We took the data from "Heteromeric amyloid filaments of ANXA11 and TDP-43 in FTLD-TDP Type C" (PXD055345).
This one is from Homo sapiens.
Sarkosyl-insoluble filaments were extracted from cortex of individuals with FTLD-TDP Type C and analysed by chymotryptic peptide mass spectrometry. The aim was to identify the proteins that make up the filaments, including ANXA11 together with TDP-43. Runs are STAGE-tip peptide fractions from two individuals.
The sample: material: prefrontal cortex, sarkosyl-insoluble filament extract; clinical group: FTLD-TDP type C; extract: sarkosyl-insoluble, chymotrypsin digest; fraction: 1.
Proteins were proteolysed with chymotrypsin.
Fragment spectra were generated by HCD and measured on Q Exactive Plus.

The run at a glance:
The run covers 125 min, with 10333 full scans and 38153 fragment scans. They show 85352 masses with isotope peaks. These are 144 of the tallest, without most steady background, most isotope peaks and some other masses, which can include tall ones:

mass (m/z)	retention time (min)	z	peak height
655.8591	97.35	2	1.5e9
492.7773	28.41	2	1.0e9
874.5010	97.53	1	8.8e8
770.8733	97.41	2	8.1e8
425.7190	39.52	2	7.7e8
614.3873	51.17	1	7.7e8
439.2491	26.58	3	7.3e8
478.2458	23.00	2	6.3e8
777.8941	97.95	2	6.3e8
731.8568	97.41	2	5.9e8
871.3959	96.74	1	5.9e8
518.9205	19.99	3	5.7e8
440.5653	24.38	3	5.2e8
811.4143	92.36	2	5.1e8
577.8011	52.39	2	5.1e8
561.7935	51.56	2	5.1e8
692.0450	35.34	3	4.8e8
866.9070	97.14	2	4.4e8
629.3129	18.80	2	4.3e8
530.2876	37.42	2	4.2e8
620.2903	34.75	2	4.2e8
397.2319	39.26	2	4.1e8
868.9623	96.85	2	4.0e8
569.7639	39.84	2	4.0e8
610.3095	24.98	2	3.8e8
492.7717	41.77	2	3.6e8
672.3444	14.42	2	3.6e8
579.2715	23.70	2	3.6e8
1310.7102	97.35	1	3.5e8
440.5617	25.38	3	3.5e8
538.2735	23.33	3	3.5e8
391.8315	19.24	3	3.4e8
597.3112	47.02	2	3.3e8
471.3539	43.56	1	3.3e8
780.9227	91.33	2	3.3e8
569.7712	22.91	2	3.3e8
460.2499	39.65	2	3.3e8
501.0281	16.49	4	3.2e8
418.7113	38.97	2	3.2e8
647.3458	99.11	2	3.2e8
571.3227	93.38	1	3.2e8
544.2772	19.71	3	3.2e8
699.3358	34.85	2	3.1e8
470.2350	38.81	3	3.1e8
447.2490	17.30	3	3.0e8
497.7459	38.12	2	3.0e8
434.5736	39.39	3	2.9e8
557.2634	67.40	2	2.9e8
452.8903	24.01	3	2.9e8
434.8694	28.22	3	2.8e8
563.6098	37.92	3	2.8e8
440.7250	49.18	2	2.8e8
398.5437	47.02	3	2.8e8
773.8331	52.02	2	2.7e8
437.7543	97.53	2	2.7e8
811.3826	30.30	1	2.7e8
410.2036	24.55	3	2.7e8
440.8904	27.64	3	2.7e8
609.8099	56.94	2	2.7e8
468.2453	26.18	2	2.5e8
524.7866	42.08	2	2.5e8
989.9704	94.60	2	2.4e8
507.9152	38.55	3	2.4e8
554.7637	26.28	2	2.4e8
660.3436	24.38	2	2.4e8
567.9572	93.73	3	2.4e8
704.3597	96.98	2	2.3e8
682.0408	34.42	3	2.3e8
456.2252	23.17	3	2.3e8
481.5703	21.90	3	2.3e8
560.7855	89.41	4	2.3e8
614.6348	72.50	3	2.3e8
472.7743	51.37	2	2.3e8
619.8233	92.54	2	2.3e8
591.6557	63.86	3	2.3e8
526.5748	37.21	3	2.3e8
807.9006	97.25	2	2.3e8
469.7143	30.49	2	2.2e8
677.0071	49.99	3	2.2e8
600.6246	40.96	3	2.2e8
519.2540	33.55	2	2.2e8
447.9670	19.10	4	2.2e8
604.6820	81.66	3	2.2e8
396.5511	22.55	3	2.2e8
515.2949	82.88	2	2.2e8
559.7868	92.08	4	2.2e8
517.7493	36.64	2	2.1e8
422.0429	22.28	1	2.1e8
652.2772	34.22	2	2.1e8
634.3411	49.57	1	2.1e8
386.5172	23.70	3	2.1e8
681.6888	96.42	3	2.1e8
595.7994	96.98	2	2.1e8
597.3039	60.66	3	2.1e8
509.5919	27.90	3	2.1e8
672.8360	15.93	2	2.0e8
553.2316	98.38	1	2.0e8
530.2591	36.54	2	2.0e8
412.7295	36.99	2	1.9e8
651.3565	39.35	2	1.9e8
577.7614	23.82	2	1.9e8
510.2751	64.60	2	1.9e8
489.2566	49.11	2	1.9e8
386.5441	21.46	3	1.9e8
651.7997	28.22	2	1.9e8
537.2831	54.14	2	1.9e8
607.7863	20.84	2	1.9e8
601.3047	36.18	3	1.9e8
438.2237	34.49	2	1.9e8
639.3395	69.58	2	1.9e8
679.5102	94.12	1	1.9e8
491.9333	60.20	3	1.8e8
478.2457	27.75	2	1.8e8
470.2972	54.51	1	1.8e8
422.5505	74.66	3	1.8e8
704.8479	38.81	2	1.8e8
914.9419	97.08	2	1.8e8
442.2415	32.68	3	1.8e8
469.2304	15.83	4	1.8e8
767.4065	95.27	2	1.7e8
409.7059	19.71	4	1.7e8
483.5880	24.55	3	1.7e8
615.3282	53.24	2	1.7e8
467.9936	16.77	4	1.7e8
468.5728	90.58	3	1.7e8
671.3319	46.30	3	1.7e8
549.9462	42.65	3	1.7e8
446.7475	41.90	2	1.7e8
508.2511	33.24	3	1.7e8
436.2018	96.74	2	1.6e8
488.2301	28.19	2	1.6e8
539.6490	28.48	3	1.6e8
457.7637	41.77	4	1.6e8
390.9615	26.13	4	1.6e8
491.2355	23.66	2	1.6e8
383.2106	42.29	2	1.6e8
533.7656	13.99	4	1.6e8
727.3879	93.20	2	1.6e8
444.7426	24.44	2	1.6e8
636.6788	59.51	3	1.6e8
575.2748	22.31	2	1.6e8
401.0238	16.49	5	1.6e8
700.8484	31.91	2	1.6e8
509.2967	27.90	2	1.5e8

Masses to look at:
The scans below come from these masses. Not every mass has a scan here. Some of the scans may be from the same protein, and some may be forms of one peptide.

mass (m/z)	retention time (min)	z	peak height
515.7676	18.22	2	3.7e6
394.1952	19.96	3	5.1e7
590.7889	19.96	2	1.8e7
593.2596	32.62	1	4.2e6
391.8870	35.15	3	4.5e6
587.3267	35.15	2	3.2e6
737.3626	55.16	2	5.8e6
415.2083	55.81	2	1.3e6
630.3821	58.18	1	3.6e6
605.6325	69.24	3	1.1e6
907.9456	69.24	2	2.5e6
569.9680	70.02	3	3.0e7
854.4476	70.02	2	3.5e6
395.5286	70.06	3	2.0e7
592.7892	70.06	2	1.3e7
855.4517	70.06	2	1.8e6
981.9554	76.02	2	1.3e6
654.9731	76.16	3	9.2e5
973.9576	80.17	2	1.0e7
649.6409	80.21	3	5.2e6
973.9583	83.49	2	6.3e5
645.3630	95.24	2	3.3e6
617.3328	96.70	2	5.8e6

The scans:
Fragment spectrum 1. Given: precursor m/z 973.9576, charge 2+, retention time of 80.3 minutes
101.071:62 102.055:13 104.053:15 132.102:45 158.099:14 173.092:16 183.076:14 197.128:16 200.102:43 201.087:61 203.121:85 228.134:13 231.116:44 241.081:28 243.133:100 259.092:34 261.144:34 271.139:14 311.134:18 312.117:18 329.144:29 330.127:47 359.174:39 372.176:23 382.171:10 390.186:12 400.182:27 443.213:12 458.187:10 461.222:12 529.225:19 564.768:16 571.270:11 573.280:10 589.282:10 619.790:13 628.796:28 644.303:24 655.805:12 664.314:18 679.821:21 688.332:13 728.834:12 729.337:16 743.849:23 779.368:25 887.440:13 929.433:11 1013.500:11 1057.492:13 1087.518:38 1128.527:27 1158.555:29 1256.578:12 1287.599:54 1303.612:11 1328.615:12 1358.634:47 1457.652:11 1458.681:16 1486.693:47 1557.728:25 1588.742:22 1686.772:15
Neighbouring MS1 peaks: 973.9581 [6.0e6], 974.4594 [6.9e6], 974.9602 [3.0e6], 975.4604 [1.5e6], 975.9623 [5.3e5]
Assigned peaks: 243.133 y2-H2O+; 203.121 a2+; 101.071 imm. Q; 201.087 internal AE; 1287.599 b12+; 1358.634 b13+; 1486.693 b14+; 330.127 internal EAE; 132.102 y1+; 231.116 b2+; 200.102 internal AQ; 359.174 b3+; 1087.518 b10+; 261.144 y2+; 259.092 internal EE; 1158.555 b11+; 329.144 internal EAQ; 241.081 internal EE-H2O; 400.182 internal VQN[+0.9840]G; 779.368 b15++; 1557.728 b15+; 644.303 b6+; 372.176 y3-H2O+; 743.849 b14++; 1588.742 y15+; 679.821 b13++; 311.134 internal EAQ-H2O; 312.117 internal EAE-H2O; 173.092 internal AE-CO; 104.053 imm. M; 1686.772 b16+; 271.139 internal AQA; 183.076 internal AE-H2O; 228.134 internal VQ; 102.055 imm. E; 887.440 b8+; 390.186 y3+; 443.213 y4-H2O+; 461.222 y4+; 571.270 y5-H2O+; 1303.612 y12+; 589.282 y5+; 458.187 internal QAEE
Assignment: MVQN[+0.9840]GLSRAEAEAQAEEL
Confidence: probable, 95%

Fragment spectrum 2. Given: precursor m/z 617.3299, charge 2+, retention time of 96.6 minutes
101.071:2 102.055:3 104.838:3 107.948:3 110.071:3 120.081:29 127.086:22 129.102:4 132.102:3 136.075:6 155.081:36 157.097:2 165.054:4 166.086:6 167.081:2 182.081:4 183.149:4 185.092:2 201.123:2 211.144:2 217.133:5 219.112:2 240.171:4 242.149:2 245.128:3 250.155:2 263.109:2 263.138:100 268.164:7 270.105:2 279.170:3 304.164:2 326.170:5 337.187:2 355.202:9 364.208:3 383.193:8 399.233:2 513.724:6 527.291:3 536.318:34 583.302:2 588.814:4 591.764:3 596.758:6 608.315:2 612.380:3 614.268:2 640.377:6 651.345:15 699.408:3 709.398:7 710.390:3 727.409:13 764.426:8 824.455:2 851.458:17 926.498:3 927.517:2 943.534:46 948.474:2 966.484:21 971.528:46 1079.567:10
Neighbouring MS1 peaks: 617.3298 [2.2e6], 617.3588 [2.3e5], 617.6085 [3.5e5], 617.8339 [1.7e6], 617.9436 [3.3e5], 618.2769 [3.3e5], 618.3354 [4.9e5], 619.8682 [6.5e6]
Assigned peaks: 155.081 b2+; 536.318 y4+; 120.081 imm. F; 127.086 a2+; 966.484 y8+; 851.458 y7+; 651.345 y5+; 1079.567 y9+; 383.193 b4+; 764.426 y6+; 268.164 b3+; 166.086 y1+; 326.170 internal PLD; 183.149 internal PL-CO; 240.171 a3+; 588.814 y10++; 279.170 y2+; 201.123 internal SL; 250.155 b3-H2O+; 211.144 internal PL; 948.474 y8-H2O+; 608.315 parent-H2O++; 583.302 b6+
Assignment: GPLDSLN[+0.9840]TRLF
Confidence: confident, 99%

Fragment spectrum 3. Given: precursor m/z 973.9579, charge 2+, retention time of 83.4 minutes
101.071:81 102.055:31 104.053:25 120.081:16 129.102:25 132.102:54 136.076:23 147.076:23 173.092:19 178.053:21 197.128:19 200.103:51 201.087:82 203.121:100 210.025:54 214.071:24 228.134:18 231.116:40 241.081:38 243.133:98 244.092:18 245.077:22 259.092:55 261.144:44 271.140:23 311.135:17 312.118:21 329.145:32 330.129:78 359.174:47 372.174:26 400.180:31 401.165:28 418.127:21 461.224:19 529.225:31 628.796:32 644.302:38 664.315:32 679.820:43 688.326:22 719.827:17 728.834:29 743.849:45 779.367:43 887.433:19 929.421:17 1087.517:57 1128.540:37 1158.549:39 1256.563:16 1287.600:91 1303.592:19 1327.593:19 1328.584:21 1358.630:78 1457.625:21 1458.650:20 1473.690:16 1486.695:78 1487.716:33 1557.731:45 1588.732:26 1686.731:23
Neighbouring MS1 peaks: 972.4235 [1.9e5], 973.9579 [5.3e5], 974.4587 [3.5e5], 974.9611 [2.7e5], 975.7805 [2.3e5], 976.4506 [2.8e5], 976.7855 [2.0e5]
The same precursor as scan 1, but 3 min later. Recurring here: that scan's b14++, b15+, b15++, y1+, y2+, y4+, y12+ and y15+.
Assigned peaks: 203.121 a2+; 243.133 y2-H2O+; 1287.600 b12+; 201.087 internal AE; 101.071 imm. Q; 1486.695 b14+; 1358.630 b13+; 330.129 internal EAE; 1087.517 b10+; 259.092 internal EE; 132.102 y1+; 200.103 internal AQ; 359.174 b3+; 1557.731 b15+; 743.849 b14++; 261.144 y2+; 679.820 b13++; 779.367 b15++; 231.116 b2+; 1158.549 b11+; 644.302 b6+; 241.081 internal EE-H2O; 329.145 internal EAQ; 400.180 internal VQN[+0.9840]G; 102.055 imm. E; 401.165 internal AEAE; 372.174 y3-H2O+; 1588.732 y15+; 104.053 imm. M; 271.140 internal AQA; 312.118 internal EAE-H2O; 461.224 y4+; 1303.592 y12+; 173.092 internal AE-CO; 887.433 b8+; 244.092 internal QN[+0.9840]; 228.134 internal VQ; 311.135 internal EAQ-H2O
Assignment: MVQN[+0.9840]GLSRAEAEAQAEEL
Confidence: probable, 95%

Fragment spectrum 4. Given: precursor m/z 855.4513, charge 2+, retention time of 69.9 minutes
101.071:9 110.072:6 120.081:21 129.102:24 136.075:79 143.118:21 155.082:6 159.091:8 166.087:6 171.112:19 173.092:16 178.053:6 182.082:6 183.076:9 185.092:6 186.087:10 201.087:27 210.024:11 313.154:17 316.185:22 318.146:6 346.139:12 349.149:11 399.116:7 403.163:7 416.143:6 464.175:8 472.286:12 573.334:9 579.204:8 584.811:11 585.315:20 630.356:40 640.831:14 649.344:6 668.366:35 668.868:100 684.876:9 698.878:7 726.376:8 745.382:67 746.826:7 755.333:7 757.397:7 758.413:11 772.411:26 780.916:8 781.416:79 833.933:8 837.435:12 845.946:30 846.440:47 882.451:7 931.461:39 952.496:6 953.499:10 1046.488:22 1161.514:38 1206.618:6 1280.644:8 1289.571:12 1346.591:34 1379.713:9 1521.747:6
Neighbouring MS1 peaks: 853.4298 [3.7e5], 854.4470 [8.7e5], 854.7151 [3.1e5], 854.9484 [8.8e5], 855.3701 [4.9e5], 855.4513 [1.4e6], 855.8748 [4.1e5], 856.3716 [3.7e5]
Assigned peaks: 668.868 y11++; 846.440 parent-NH3++; 845.946 parent-H2O++; 772.411 b14++; 143.118 a2+; 120.081 imm. F; 585.315 b11++ isotope; 171.112 b2+; 313.154 y2+; 640.831 b12-NH3++; 584.811 b11++; 953.499 y8+; 101.071 imm. Q; 1379.713 b13-NH3+; 1280.644 b12-NH3+; 726.376 y12++; 882.451 y7+; 698.878 b13++; 166.087 y1+; 1521.747 y13-NH3+; 649.344 b12++; 1206.618 y10-NH3+
Assignment: AVSDLNRAGQRQ[+0.9840]VFF isolated at M+1
Confidence: possible, 55%
Also possible: AVSDLN[+0.9840]RAGQRQVFF isolated at M+1 [unlikely, 20%]; AVSDLNRAGQRQVFF isolated at M+2 [unlikely, 5%]
The 1 Da shift has two readings: isotope or deamidation.

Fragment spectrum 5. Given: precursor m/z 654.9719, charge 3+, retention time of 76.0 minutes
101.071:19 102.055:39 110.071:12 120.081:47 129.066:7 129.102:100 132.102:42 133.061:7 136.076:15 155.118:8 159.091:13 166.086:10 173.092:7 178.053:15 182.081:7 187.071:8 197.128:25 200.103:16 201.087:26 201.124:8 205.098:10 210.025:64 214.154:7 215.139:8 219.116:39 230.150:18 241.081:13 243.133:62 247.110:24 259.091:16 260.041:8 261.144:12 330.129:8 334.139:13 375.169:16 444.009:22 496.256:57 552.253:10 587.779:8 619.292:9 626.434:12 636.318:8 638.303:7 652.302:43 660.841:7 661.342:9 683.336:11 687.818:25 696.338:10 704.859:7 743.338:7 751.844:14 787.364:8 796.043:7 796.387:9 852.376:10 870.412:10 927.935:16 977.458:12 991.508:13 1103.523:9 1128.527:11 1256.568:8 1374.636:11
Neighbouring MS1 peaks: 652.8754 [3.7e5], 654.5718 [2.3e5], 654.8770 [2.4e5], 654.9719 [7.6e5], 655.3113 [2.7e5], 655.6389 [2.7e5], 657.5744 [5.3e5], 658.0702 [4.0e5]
Compared with scan 3, this peptide measures about 15.99 Da heavier. Recurring here: scan 3's y1+ and y2+. Shifted by that mass, divided by the ion's charge: that scan's b2+ to 247.110, b3+ to 375.169, b10+ to 1103.523, b13+ to 1374.636, b13++ to 687.818.
Assigned peaks: 243.133 y2-H2O+; 652.302 b12++; 132.102 y1+; 102.055 imm. E; 219.116 a2+; 687.818 b13++; 247.110 b2+; 101.071 imm. Q; 375.169 b3+; 751.844 b14++; 261.144 y2+; 683.336 b7-CH4SO+; 1374.636 b13+; 1103.523 b10+; 587.779 b11++; 787.364 b15++; 330.129 internal EAE; 743.338 b14-NH3++
Assignment: M[+15.9949]VQN[+0.9840]GLSRAEAEAQAEEL
Confidence: possible, 50%

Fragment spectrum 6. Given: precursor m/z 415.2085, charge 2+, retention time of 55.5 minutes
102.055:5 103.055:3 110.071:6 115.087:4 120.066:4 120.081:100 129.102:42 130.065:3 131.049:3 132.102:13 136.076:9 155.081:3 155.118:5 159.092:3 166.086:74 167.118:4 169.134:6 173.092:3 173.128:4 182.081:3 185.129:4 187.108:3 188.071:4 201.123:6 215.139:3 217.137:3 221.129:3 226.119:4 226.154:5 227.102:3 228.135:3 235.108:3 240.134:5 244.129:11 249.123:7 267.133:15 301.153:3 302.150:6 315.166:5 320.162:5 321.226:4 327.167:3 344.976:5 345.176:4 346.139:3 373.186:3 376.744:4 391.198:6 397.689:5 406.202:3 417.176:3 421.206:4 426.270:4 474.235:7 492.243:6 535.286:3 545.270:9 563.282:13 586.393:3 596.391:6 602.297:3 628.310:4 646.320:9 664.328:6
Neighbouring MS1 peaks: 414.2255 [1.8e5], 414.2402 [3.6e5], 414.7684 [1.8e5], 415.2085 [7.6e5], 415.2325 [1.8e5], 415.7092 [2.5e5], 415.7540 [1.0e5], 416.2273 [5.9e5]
Assigned peaks: 120.081 imm. F; 166.086 y1+; 267.133 y2+; 563.282 b5+; 244.129 b2+; 545.270 b5-H2O+; 646.320 b6-H2O+; 249.123 y2-H2O+; 474.235 b4-H2O+; 391.198 b3+; 664.328 b6+; 492.243 b4+; 320.162 y3-H2O+; 421.206 y4-H2O+; 226.119 b2-H2O+; 373.186 b3-H2O+; 173.092 internal TA; 406.202 parent-H2O++; 155.081 internal TA-H2O; 535.286 a5+; 227.102 b2-NH3+
Assignment: KDFTATF
Confidence: confident, 99%

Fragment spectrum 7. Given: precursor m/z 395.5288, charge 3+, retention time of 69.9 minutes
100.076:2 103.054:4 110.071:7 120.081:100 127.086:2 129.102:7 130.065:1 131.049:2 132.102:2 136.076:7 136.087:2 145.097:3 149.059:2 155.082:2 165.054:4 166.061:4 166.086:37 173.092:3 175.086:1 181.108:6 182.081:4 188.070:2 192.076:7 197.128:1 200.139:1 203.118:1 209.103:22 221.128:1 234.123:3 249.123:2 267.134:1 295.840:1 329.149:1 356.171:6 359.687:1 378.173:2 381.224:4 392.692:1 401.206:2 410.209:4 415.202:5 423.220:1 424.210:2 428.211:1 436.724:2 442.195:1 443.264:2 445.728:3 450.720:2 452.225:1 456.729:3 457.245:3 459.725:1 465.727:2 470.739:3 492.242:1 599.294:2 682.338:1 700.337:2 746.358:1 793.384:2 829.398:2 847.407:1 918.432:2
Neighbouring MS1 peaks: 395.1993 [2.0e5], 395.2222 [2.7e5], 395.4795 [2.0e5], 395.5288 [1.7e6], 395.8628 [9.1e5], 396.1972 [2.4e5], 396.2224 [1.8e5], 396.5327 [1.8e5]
Against scan 6, the neutral mass is about 355.16 Da heavier. The peaks in common include scan 6's y1+ and y2+. Shifted by that mass: that scan's b2+ to 599.294 (b5+ here), b3+ to 746.358 (b6+ here), b4+ to 847.407 (b7+ here), b5+ to 918.432 (b8+ here).
Assigned peaks: 120.081 imm. F; 166.086 y1+; 209.103 b2+; 110.071 imm. H; 181.108 a2+; 356.171 b3+; 415.202 y7++; 145.097 internal TA-CO; 173.092 internal TA; 234.123 b4-NH3++; 424.210 b7++; 599.294 b5+; 450.720 b8-H2O++; 829.398 y7+; 155.082 internal TA-H2O; 249.123 y2-H2O+; 918.432 b8+; 267.134 y2+; 492.242 internal KDFT; 746.358 b6+; 847.407 b7+; 459.725 b8++
Assignment: AHFKDFTATF
Confidence: confident, 99%

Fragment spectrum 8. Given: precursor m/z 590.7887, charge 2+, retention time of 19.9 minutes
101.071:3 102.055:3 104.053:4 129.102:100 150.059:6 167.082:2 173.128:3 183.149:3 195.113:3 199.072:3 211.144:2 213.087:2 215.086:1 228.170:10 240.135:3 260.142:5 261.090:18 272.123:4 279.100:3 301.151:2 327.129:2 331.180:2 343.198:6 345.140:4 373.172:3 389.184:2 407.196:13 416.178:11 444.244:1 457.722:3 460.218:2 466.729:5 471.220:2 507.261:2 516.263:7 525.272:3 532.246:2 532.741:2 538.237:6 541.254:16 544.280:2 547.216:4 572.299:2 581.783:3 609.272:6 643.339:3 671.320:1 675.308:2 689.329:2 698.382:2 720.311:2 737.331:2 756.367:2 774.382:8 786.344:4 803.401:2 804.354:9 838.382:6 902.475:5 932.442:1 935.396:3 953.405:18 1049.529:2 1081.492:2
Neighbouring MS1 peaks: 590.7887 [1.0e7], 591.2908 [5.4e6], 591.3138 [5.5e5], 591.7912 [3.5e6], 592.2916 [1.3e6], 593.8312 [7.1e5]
Assigned peaks: 953.405 y8+; 261.090 y2-H2O+; 541.254 y9++; 407.196 y3+; 416.178 internal DTQA; 228.170 b2+; 774.382 b7+; 516.263 b9++; 838.382 y7+; 150.059 y1+; 343.198 b3+; 538.237 y4+; 609.272 y5+; 260.142 internal MK; 902.475 b8+; 104.053 imm. M; 345.140 internal DTQ; 935.396 y8-H2O+; 643.339 b6+; 101.071 imm. Q; 581.783 parent-H2O++; 279.100 y2+; 102.055 imm. E; 507.261 b9-H2O++; 301.151 internal TQA; 1081.492 y9+; 532.741 y9-NH3++; 720.311 y6-NH3+; 389.184 y3-H2O+; 460.218 internal AMKE; 532.246 y9-H2O++; 327.129 internal DTQ-H2O; 211.144 b2-NH3+; 572.299 b5+; 331.180 internal AMK; 756.367 b7-H2O+; 737.331 y6+; 444.244 b4+
Assignment: VKDTQAMKEM
Confidence: confident, 99%

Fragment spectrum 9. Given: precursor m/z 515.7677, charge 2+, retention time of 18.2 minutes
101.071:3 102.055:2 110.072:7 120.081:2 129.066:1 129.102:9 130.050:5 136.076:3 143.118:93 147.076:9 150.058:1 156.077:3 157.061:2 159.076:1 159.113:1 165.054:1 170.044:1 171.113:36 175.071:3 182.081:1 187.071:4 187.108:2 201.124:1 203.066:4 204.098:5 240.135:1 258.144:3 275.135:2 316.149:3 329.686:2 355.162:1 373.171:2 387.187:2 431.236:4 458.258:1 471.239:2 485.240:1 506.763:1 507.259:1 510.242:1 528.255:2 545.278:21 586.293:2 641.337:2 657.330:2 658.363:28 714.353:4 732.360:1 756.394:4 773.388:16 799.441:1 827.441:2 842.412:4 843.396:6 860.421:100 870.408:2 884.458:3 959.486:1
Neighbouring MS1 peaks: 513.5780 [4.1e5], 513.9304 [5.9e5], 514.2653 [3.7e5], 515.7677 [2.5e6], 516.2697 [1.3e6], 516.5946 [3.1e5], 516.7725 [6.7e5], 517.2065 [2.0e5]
Assigned peaks: 860.421 y8+; 143.118 a2+; 171.113 b2+; 658.363 y6+; 545.278 y5+; 773.388 y7+; 147.076 y1+; 843.396 y8-NH3+; 204.098 y2+; 130.050 y1-NH3+; 203.066 internal SD; 431.236 y4+; 756.394 b7+; 187.071 y2-NH3+; 842.412 y8-H2O+; 258.144 b3+; 884.458 b9+; 175.071 internal SD-CO; 316.149 internal SDL; 101.071 imm. Q; 373.171 b4+; 528.255 y5-NH3+; 329.686 y6++; 827.441 b8+; 187.108 internal VS; 641.337 y6-NH3+; 275.135 y3+; 471.239 y9-H2O++; 355.162 b4-H2O+; 240.135 b3-H2O+; 159.113 internal VS-CO; 799.441 a8+; 959.486 y9+; 129.066 y1-H2O+; 506.763 parent-H2O++
Assignment: AVSDLNRAGQ
Confidence: confident, 99%

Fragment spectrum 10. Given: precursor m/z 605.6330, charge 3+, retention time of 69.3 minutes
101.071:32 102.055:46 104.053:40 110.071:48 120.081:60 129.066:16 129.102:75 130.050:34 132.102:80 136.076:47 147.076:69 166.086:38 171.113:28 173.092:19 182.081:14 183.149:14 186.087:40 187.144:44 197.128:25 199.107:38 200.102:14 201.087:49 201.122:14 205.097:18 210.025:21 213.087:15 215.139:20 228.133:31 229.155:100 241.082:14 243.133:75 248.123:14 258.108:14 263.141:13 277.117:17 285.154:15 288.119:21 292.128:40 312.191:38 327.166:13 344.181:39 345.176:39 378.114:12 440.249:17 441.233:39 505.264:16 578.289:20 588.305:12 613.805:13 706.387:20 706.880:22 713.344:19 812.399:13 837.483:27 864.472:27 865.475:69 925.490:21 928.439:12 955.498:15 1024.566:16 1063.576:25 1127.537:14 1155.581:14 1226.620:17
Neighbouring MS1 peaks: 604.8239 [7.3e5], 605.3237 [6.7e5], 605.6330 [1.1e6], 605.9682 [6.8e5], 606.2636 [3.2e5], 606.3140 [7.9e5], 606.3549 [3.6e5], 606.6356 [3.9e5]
Compared with scan 1, the neutral mass is about 132.02 Da lighter. Shared peaks include scan 1's y1+. Shifted by that mass, divided by the ion's charge: that scan's b10+ to 955.498 (b9+ here), b12+ to 1155.581 (b11+ here), b13+ to 1226.620 (b12+ here), b13++ to 613.805 (b12++ here), b15++ to 713.344 (b14++ here).
Assigned peaks: 132.102 y1+; 243.133 y2-H2O+; 102.055 imm. E; 101.071 imm. Q; 228.133 b2+; 578.289 b11++; 713.344 b14++; 1226.620 b12+; 505.264 b10-NH3++; 955.498 b9+; 1155.581 b11+; 613.805 b12++
Assignment: VQNGLSRAEAEAQAEEL
Confidence: probable, 90%

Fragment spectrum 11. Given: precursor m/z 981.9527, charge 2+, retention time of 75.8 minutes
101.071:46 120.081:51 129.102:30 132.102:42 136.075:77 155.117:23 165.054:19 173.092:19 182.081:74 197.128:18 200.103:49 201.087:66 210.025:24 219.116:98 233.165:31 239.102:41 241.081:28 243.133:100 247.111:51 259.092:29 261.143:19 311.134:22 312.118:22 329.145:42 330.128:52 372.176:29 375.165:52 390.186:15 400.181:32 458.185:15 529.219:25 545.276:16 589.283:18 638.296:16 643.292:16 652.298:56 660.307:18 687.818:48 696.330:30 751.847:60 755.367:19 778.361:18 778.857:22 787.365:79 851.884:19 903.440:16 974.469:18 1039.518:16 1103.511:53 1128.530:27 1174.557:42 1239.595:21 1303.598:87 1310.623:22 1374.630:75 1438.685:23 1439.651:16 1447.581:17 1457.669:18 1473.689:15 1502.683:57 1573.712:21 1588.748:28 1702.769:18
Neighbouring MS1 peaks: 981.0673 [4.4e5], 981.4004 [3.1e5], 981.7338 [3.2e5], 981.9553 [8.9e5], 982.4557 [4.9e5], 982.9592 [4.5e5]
Assigned peaks: 243.133 y2-H2O+; 219.116 a2+; 1303.598 b12+; 787.365 b15++; 1374.630 b13+; 201.087 internal AE; 751.847 b14++; 1502.683 b14+; 652.298 b12++; 1103.511 b10+; 330.128 internal EAE; 375.165 b3+; 247.111 b2+; 200.103 internal AQ; 687.818 b13++; 101.071 imm. Q; 1174.557 b11+; 329.145 internal EAQ; 132.102 y1+; 400.181 internal VQN[+0.9840]G; 259.092 internal EE; 372.176 y3-H2O+; 241.081 internal EE-H2O; 1588.748 y15+; 1438.685 b14-CH4SO+; 312.118 internal EAE-H2O; 311.134 internal EAQ-H2O; 778.857 b15-NH3++; 1310.623 b13-CH4SO+; 1239.595 b12-CH4SO+; 1573.712 b15+; 851.884 b16++; 261.143 y2+; 173.092 internal AE-CO; 974.469 b9+; 660.307 b6+; 778.361 b15-H2O++; 589.283 y5+; 1702.769 b16+; 903.440 b8+; 1039.518 b10-CH4SO+; 643.292 y6-NH3+; 390.186 y3+; 458.185 internal QAEE
Assignment: M[+15.9949]VQN[+0.9840]GLSRAEAEAQAEEL
Confidence: unlikely, 35%

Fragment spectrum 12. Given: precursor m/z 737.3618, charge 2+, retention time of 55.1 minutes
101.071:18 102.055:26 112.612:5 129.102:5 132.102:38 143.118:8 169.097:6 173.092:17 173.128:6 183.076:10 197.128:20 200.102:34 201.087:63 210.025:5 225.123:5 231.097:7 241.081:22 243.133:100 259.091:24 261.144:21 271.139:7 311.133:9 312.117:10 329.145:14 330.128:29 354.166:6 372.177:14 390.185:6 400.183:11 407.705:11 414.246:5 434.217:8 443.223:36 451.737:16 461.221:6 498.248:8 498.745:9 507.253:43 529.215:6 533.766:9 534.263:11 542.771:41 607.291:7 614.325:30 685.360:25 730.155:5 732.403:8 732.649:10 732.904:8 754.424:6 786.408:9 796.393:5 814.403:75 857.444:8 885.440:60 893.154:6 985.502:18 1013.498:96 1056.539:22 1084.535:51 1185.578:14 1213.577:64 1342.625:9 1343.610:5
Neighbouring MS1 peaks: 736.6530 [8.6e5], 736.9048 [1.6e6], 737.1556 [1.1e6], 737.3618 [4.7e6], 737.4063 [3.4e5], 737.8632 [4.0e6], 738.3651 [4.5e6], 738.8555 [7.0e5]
Relative to scan 10, the neutral mass is about 341.17 Da lighter. The peaks in common include that scan's y1+. Moved by the same mass, divided by the ion's charge: that scan's b9+ to 614.325 (b6+ here), b11+ to 814.403 (b8+ here), b11++ to 407.705 (b8++ here), b12+ to 885.440 (b9+ here), b12++ to 443.223 (b9++ here).
Assigned peaks: 243.133 y2-H2O+; 1013.498 b10+; 814.403 b8+; 1213.577 b12+; 201.087 internal AE; 885.440 b9+; 1084.535 b11+; 507.253 b10++; 542.771 b11++; 132.102 y1+; 443.223 b9++; 200.102 internal AQ; 614.325 b6+; 330.128 internal EAE; 102.055 imm. E; 685.360 b7+; 259.091 internal EE; 1056.539 a11+; 241.081 internal EE-H2O; 261.144 y2+; 985.502 a10+; 101.071 imm. Q; 173.092 internal AE-CO; 329.145 internal EAQ; 372.177 y3-H2O+; 1185.578 a12+; 534.263 b11-NH3++; 407.705 b8++; 400.183 internal AEAQ; 183.076 internal AE-H2O; 312.117 internal EAE-H2O; 533.766 b11-H2O++; 498.745 b10-NH3++; 786.408 a8+; 1342.625 b13+; 311.133 internal EAQ-H2O; 498.248 b10-H2O++; 434.217 b9-H2O++; 857.444 a9+; 143.118 a2+; 271.139 internal AQA; 607.291 b12++; 231.097 internal EE-CO; 390.185 y3+; 461.221 y4+; 414.246 b4+; 796.393 b8-H2O+
Assignment: GLSRAEAEAQAEEL
Confidence: confident, 99%

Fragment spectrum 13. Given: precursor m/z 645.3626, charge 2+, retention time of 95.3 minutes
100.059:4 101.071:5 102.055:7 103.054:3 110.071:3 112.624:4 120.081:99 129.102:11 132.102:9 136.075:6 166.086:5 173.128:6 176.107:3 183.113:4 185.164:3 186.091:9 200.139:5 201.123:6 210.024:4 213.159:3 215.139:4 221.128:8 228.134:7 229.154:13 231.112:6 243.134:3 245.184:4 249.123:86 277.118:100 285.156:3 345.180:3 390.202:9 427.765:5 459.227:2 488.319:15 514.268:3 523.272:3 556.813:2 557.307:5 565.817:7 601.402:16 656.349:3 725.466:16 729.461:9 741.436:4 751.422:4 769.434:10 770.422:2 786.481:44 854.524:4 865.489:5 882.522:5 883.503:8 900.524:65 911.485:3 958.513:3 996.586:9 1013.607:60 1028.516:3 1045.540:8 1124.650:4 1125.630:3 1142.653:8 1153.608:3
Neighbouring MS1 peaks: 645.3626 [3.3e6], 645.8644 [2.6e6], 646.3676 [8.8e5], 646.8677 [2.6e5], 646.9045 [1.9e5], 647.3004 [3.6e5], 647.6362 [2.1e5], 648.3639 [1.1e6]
Assigned peaks: 277.118 b2+; 120.081 imm. F; 249.123 a2+; 900.524 y8+; 1013.607 y9+; 786.481 y7+; 601.402 y5+; 488.319 y4+; 996.586 y9-NH3+; 390.202 b3+; 132.102 y1+; 729.461 y6+; 883.503 y8-NH3+; 1142.653 y10+; 1045.540 b9+; 228.134 internal LN; 102.055 imm. E; 173.128 internal SI-CO; 201.123 internal SI; 882.522 y8-H2O+; 200.139 internal LN-CO; 101.071 imm. Q; 215.139 internal EL-CO; 1124.650 y10-H2O+; 183.113 internal SI-H2O; 245.184 y2+; 958.513 b8+; 1028.516 b9-NH3+; 514.268 b9-H2O++; 1125.630 y10-NH3+; 523.272 b9++; 285.156 internal LNG; 243.134 internal EL
Assignment: FELNGQLRSIL
Confidence: confident, 99%

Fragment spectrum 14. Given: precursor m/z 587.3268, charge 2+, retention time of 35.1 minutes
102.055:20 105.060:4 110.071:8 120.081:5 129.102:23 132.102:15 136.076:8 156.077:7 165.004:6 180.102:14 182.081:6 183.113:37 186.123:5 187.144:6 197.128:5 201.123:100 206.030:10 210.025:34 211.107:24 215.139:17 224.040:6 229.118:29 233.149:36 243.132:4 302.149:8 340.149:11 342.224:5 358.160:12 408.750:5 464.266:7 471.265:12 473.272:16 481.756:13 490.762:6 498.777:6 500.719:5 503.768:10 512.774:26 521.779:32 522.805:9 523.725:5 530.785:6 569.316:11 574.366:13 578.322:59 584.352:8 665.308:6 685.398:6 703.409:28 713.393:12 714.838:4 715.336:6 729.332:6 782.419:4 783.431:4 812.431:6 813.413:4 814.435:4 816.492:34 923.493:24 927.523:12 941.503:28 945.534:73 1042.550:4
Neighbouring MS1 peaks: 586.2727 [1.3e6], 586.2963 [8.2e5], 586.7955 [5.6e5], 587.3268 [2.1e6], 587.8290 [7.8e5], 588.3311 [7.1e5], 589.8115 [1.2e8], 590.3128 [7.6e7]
Assigned peaks: 201.123 a2+; 945.534 y8+; 578.322 parent-H2O++; 233.149 y2+; 816.492 y7+; 521.779 b9++; 229.118 b2+; 941.503 b8+; 703.409 y6+; 512.774 b9-H2O++; 923.493 b8-H2O+; 211.107 b2-H2O+; 102.055 a1+; 215.139 y2-H2O+; 473.272 y8++; 132.102 y1+; 574.366 y5+; 927.523 y8-H2O+; 358.160 b3+; 471.265 internal ERGK; 340.149 b3-H2O+; 522.805 y9++; 464.266 y8-H2O++; 685.398 y6-H2O+; 342.224 internal RGK; 186.123 internal GK; 408.750 y7++; 243.132 internal EL; 813.413 b7+; 1042.550 b9+
Assignment: EVELERGKTL
Confidence: confident, 99%

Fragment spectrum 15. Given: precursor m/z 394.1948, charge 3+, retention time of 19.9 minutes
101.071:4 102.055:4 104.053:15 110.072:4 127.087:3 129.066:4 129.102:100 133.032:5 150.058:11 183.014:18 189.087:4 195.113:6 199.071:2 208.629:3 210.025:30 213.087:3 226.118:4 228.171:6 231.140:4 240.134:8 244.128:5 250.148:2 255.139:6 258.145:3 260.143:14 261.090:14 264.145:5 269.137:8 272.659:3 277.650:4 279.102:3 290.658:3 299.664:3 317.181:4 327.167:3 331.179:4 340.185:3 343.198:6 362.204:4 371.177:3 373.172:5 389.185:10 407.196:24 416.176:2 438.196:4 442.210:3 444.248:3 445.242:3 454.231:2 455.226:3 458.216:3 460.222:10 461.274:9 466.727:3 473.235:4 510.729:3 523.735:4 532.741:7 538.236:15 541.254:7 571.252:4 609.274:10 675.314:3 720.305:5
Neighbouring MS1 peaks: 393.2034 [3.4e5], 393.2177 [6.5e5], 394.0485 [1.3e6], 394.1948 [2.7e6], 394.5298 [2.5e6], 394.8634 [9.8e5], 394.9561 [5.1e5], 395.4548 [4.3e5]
The same neutral mass as scan 8, at another charge and at about the same time. Recurring here: that scan's b3+, b4+, y1+, y2+, y3+, y4+, y5+ and y9++.
Assigned peaks: 407.196 y3+; 104.053 imm. M; 538.236 y4+; 261.090 y2-H2O+; 150.058 y1+; 609.274 y5+; 460.222 internal AMKE; 389.185 y3-H2O+; 532.741 y9-NH3++; 541.254 y9++; 228.171 b2+; 343.198 b3+; 720.305 y6-NH3+; 101.071 imm. Q; 102.055 imm. E; 473.235 internal KDTQ; 277.650 b5-H2O++; 331.179 internal AMK; 444.248 b4+; 279.102 y2+; 416.176 internal DTQA
Assignment: VKDTQAMKEM
Confidence: confident, 99%

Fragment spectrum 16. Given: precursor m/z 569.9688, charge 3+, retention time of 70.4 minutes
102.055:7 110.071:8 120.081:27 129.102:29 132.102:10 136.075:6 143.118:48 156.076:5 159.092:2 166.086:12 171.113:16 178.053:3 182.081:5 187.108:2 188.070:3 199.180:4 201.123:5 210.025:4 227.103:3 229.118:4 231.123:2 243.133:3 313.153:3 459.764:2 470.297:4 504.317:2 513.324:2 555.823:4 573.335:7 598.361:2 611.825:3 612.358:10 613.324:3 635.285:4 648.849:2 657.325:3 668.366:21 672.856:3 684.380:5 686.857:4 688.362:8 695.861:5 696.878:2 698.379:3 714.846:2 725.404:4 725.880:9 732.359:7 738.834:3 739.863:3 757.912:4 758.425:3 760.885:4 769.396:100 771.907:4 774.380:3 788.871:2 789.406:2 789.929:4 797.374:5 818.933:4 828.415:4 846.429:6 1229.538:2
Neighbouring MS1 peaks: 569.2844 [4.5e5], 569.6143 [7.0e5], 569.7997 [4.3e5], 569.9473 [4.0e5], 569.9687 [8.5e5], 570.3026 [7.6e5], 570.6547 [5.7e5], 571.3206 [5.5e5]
Assigned peaks: 769.396 y13++; 143.118 a2+; 120.081 imm. F; 668.366 y11++; 171.113 b2+; 166.086 y1+; 725.880 y12++; 201.123 internal DL-CO; 771.907 b14++; 818.933 y14++; 229.118 internal DL; 760.885 y13-NH3++; 611.825 y10++; 698.379 b13++; 313.153 y2+; 187.108 internal VS
Assignment: AVSDLNRAGQRQVFF
Confidence: confident, 99%

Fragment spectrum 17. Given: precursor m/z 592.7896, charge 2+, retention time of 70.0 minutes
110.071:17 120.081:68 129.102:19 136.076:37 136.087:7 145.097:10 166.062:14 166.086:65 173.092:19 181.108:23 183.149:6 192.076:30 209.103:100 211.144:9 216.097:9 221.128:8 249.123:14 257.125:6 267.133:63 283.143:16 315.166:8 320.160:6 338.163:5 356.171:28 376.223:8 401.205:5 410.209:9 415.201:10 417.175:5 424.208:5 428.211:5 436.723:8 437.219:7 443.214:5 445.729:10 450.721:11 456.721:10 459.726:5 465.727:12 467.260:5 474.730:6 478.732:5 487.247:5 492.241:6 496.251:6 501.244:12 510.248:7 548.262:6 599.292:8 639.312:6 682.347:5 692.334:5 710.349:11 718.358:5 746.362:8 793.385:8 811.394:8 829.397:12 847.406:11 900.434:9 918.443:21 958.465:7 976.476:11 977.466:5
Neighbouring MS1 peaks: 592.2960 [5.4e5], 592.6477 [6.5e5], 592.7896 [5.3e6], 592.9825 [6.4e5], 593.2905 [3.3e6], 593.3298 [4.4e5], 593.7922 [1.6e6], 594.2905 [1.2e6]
Same neutral mass as scan 7, in a different charge state and at about the same time. Shared peaks include scan 7's b5+, b6+, b7+, b7++, b8+, b8++, y1+ and y2+.
Assigned peaks: 209.103 b2+; 120.081 imm. F; 166.086 y1+; 267.133 y2+; 356.171 b3+; 181.108 a2+; 918.443 b8+; 173.092 internal TA; 110.071 imm. H; 249.123 y2-H2O+; 501.244 b9-H2O++; 976.476 y8+; 847.406 b7+; 450.721 b8-H2O++; 145.097 internal TA-CO; 900.434 b8-H2O+; 811.394 y7-H2O+; 746.362 b6+; 599.292 b5+; 958.465 y8-H2O+; 510.248 b9++; 320.160 y3-H2O+; 492.241 internal KDFT; 548.262 y9-H2O++; 424.208 b7++; 459.726 b8++; 338.163 b3-H2O+
Assignment: AHFKDFTATF
Confidence: confident, 99%

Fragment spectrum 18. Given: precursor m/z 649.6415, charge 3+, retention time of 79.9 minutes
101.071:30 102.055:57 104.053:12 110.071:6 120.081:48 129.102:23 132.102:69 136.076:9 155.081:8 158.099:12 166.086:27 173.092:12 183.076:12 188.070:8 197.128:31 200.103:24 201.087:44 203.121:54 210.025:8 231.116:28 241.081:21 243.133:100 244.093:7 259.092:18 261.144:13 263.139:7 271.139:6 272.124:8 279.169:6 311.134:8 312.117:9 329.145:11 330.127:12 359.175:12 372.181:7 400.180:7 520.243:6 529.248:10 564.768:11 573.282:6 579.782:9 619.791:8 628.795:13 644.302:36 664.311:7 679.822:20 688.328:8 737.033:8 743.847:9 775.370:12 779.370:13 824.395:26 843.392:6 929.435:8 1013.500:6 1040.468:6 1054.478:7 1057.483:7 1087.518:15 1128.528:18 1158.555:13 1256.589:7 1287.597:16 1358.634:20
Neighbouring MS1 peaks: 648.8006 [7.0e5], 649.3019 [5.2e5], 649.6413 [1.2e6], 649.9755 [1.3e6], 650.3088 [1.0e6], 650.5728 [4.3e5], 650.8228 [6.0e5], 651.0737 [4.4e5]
The same neutral mass as scan 3, at another charge, but 3 min earlier. Recurring here: scan 3's b11+, b12+, b13+, b13++, b14++, b15++, y1+ and y2+.
Assigned peaks: 243.133 y2-H2O+; 132.102 y1+; 102.055 imm. E; 203.121 a2+; 201.087 internal AE; 644.302 b6+; 101.071 imm. Q; 231.116 b2+; 200.103 internal AQ; 241.081 internal EE-H2O; 1358.634 b13+; 679.822 b13++; 259.092 internal EE; 1287.597 b12+; 1087.518 b10+; 1158.555 b11+; 261.144 y2+; 779.370 b15++; 330.127 internal EAE; 104.053 imm. M; 183.076 internal AE-H2O; 173.092 internal AE-CO; 359.175 b3+; 329.145 internal EAQ; 743.847 b14++; 579.782 b11++; 312.117 internal EAE-H2O; 272.124 internal AEA; 311.134 internal EAQ-H2O; 400.180 internal VQN[+0.9840]G; 244.093 internal QN[+0.9840]; 271.139 internal AQA
Assignment: MVQN[+0.9840]GLSRAEAEAQAEEL
Confidence: likely, 70%

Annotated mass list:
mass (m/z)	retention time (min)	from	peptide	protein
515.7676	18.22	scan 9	AVSDLNRAGQ	PC
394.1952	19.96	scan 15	VKDTQAMKEM	PC
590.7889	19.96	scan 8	VKDTQAMKEM	PC
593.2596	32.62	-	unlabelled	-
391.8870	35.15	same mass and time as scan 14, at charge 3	EVELERGKTL	PC
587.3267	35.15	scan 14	EVELERGKTL	PC
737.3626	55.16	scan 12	GLSRAEAEAQAEEL	PC
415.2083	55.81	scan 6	KDFTATF	PC
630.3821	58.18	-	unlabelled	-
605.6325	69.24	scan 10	VQNGLSRAEAEAQAEEL	PC
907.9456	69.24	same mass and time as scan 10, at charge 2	VQNGLSRAEAEAQAEEL	PC
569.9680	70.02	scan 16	AVSDLNRAGQRQVFF	PC
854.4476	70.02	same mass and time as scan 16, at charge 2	AVSDLNRAGQRQVFF	PC
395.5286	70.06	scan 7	AHFKDFTATF	PC
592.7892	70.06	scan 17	AHFKDFTATF	PC
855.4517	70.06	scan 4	AVSDLNRAGQRQ[+0.9840]VFF isolated at M+1 (uncertain)	PC, if the peptide is right
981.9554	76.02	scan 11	M[+15.9949]VQN[+0.9840]GLSRAEAEAQAEEL (only a guess)	PC, if the peptide is right
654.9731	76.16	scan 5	M[+15.9949]VQN[+0.9840]GLSRAEAEAQAEEL (uncertain)	PC, if the peptide is right
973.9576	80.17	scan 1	MVQN[+0.9840]GLSRAEAEAQAEEL	PC
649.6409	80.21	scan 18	MVQN[+0.9840]GLSRAEAEAQAEEL (uncertain)	PC, if the peptide is right
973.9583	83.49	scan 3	MVQN[+0.9840]GLSRAEAEAQAEEL	PC
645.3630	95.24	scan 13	FELNGQLRSIL	PC
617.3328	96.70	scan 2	GPLDSLN[+0.9840]TRLF	PC

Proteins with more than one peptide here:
- Scans 1, 2, 3, 6, 7, 8, 9, 10, 12, 13, 14, 15, 16 and 17: 11 peptides of Pyruvate carboxylase, mitochondrial (PC, P11498). These scans cover residues 921-938, 1018-1038, 1049-1058 and 1064-1098 of its 1178 residues. Scans 4, 5, 11 and 18 may belong here too.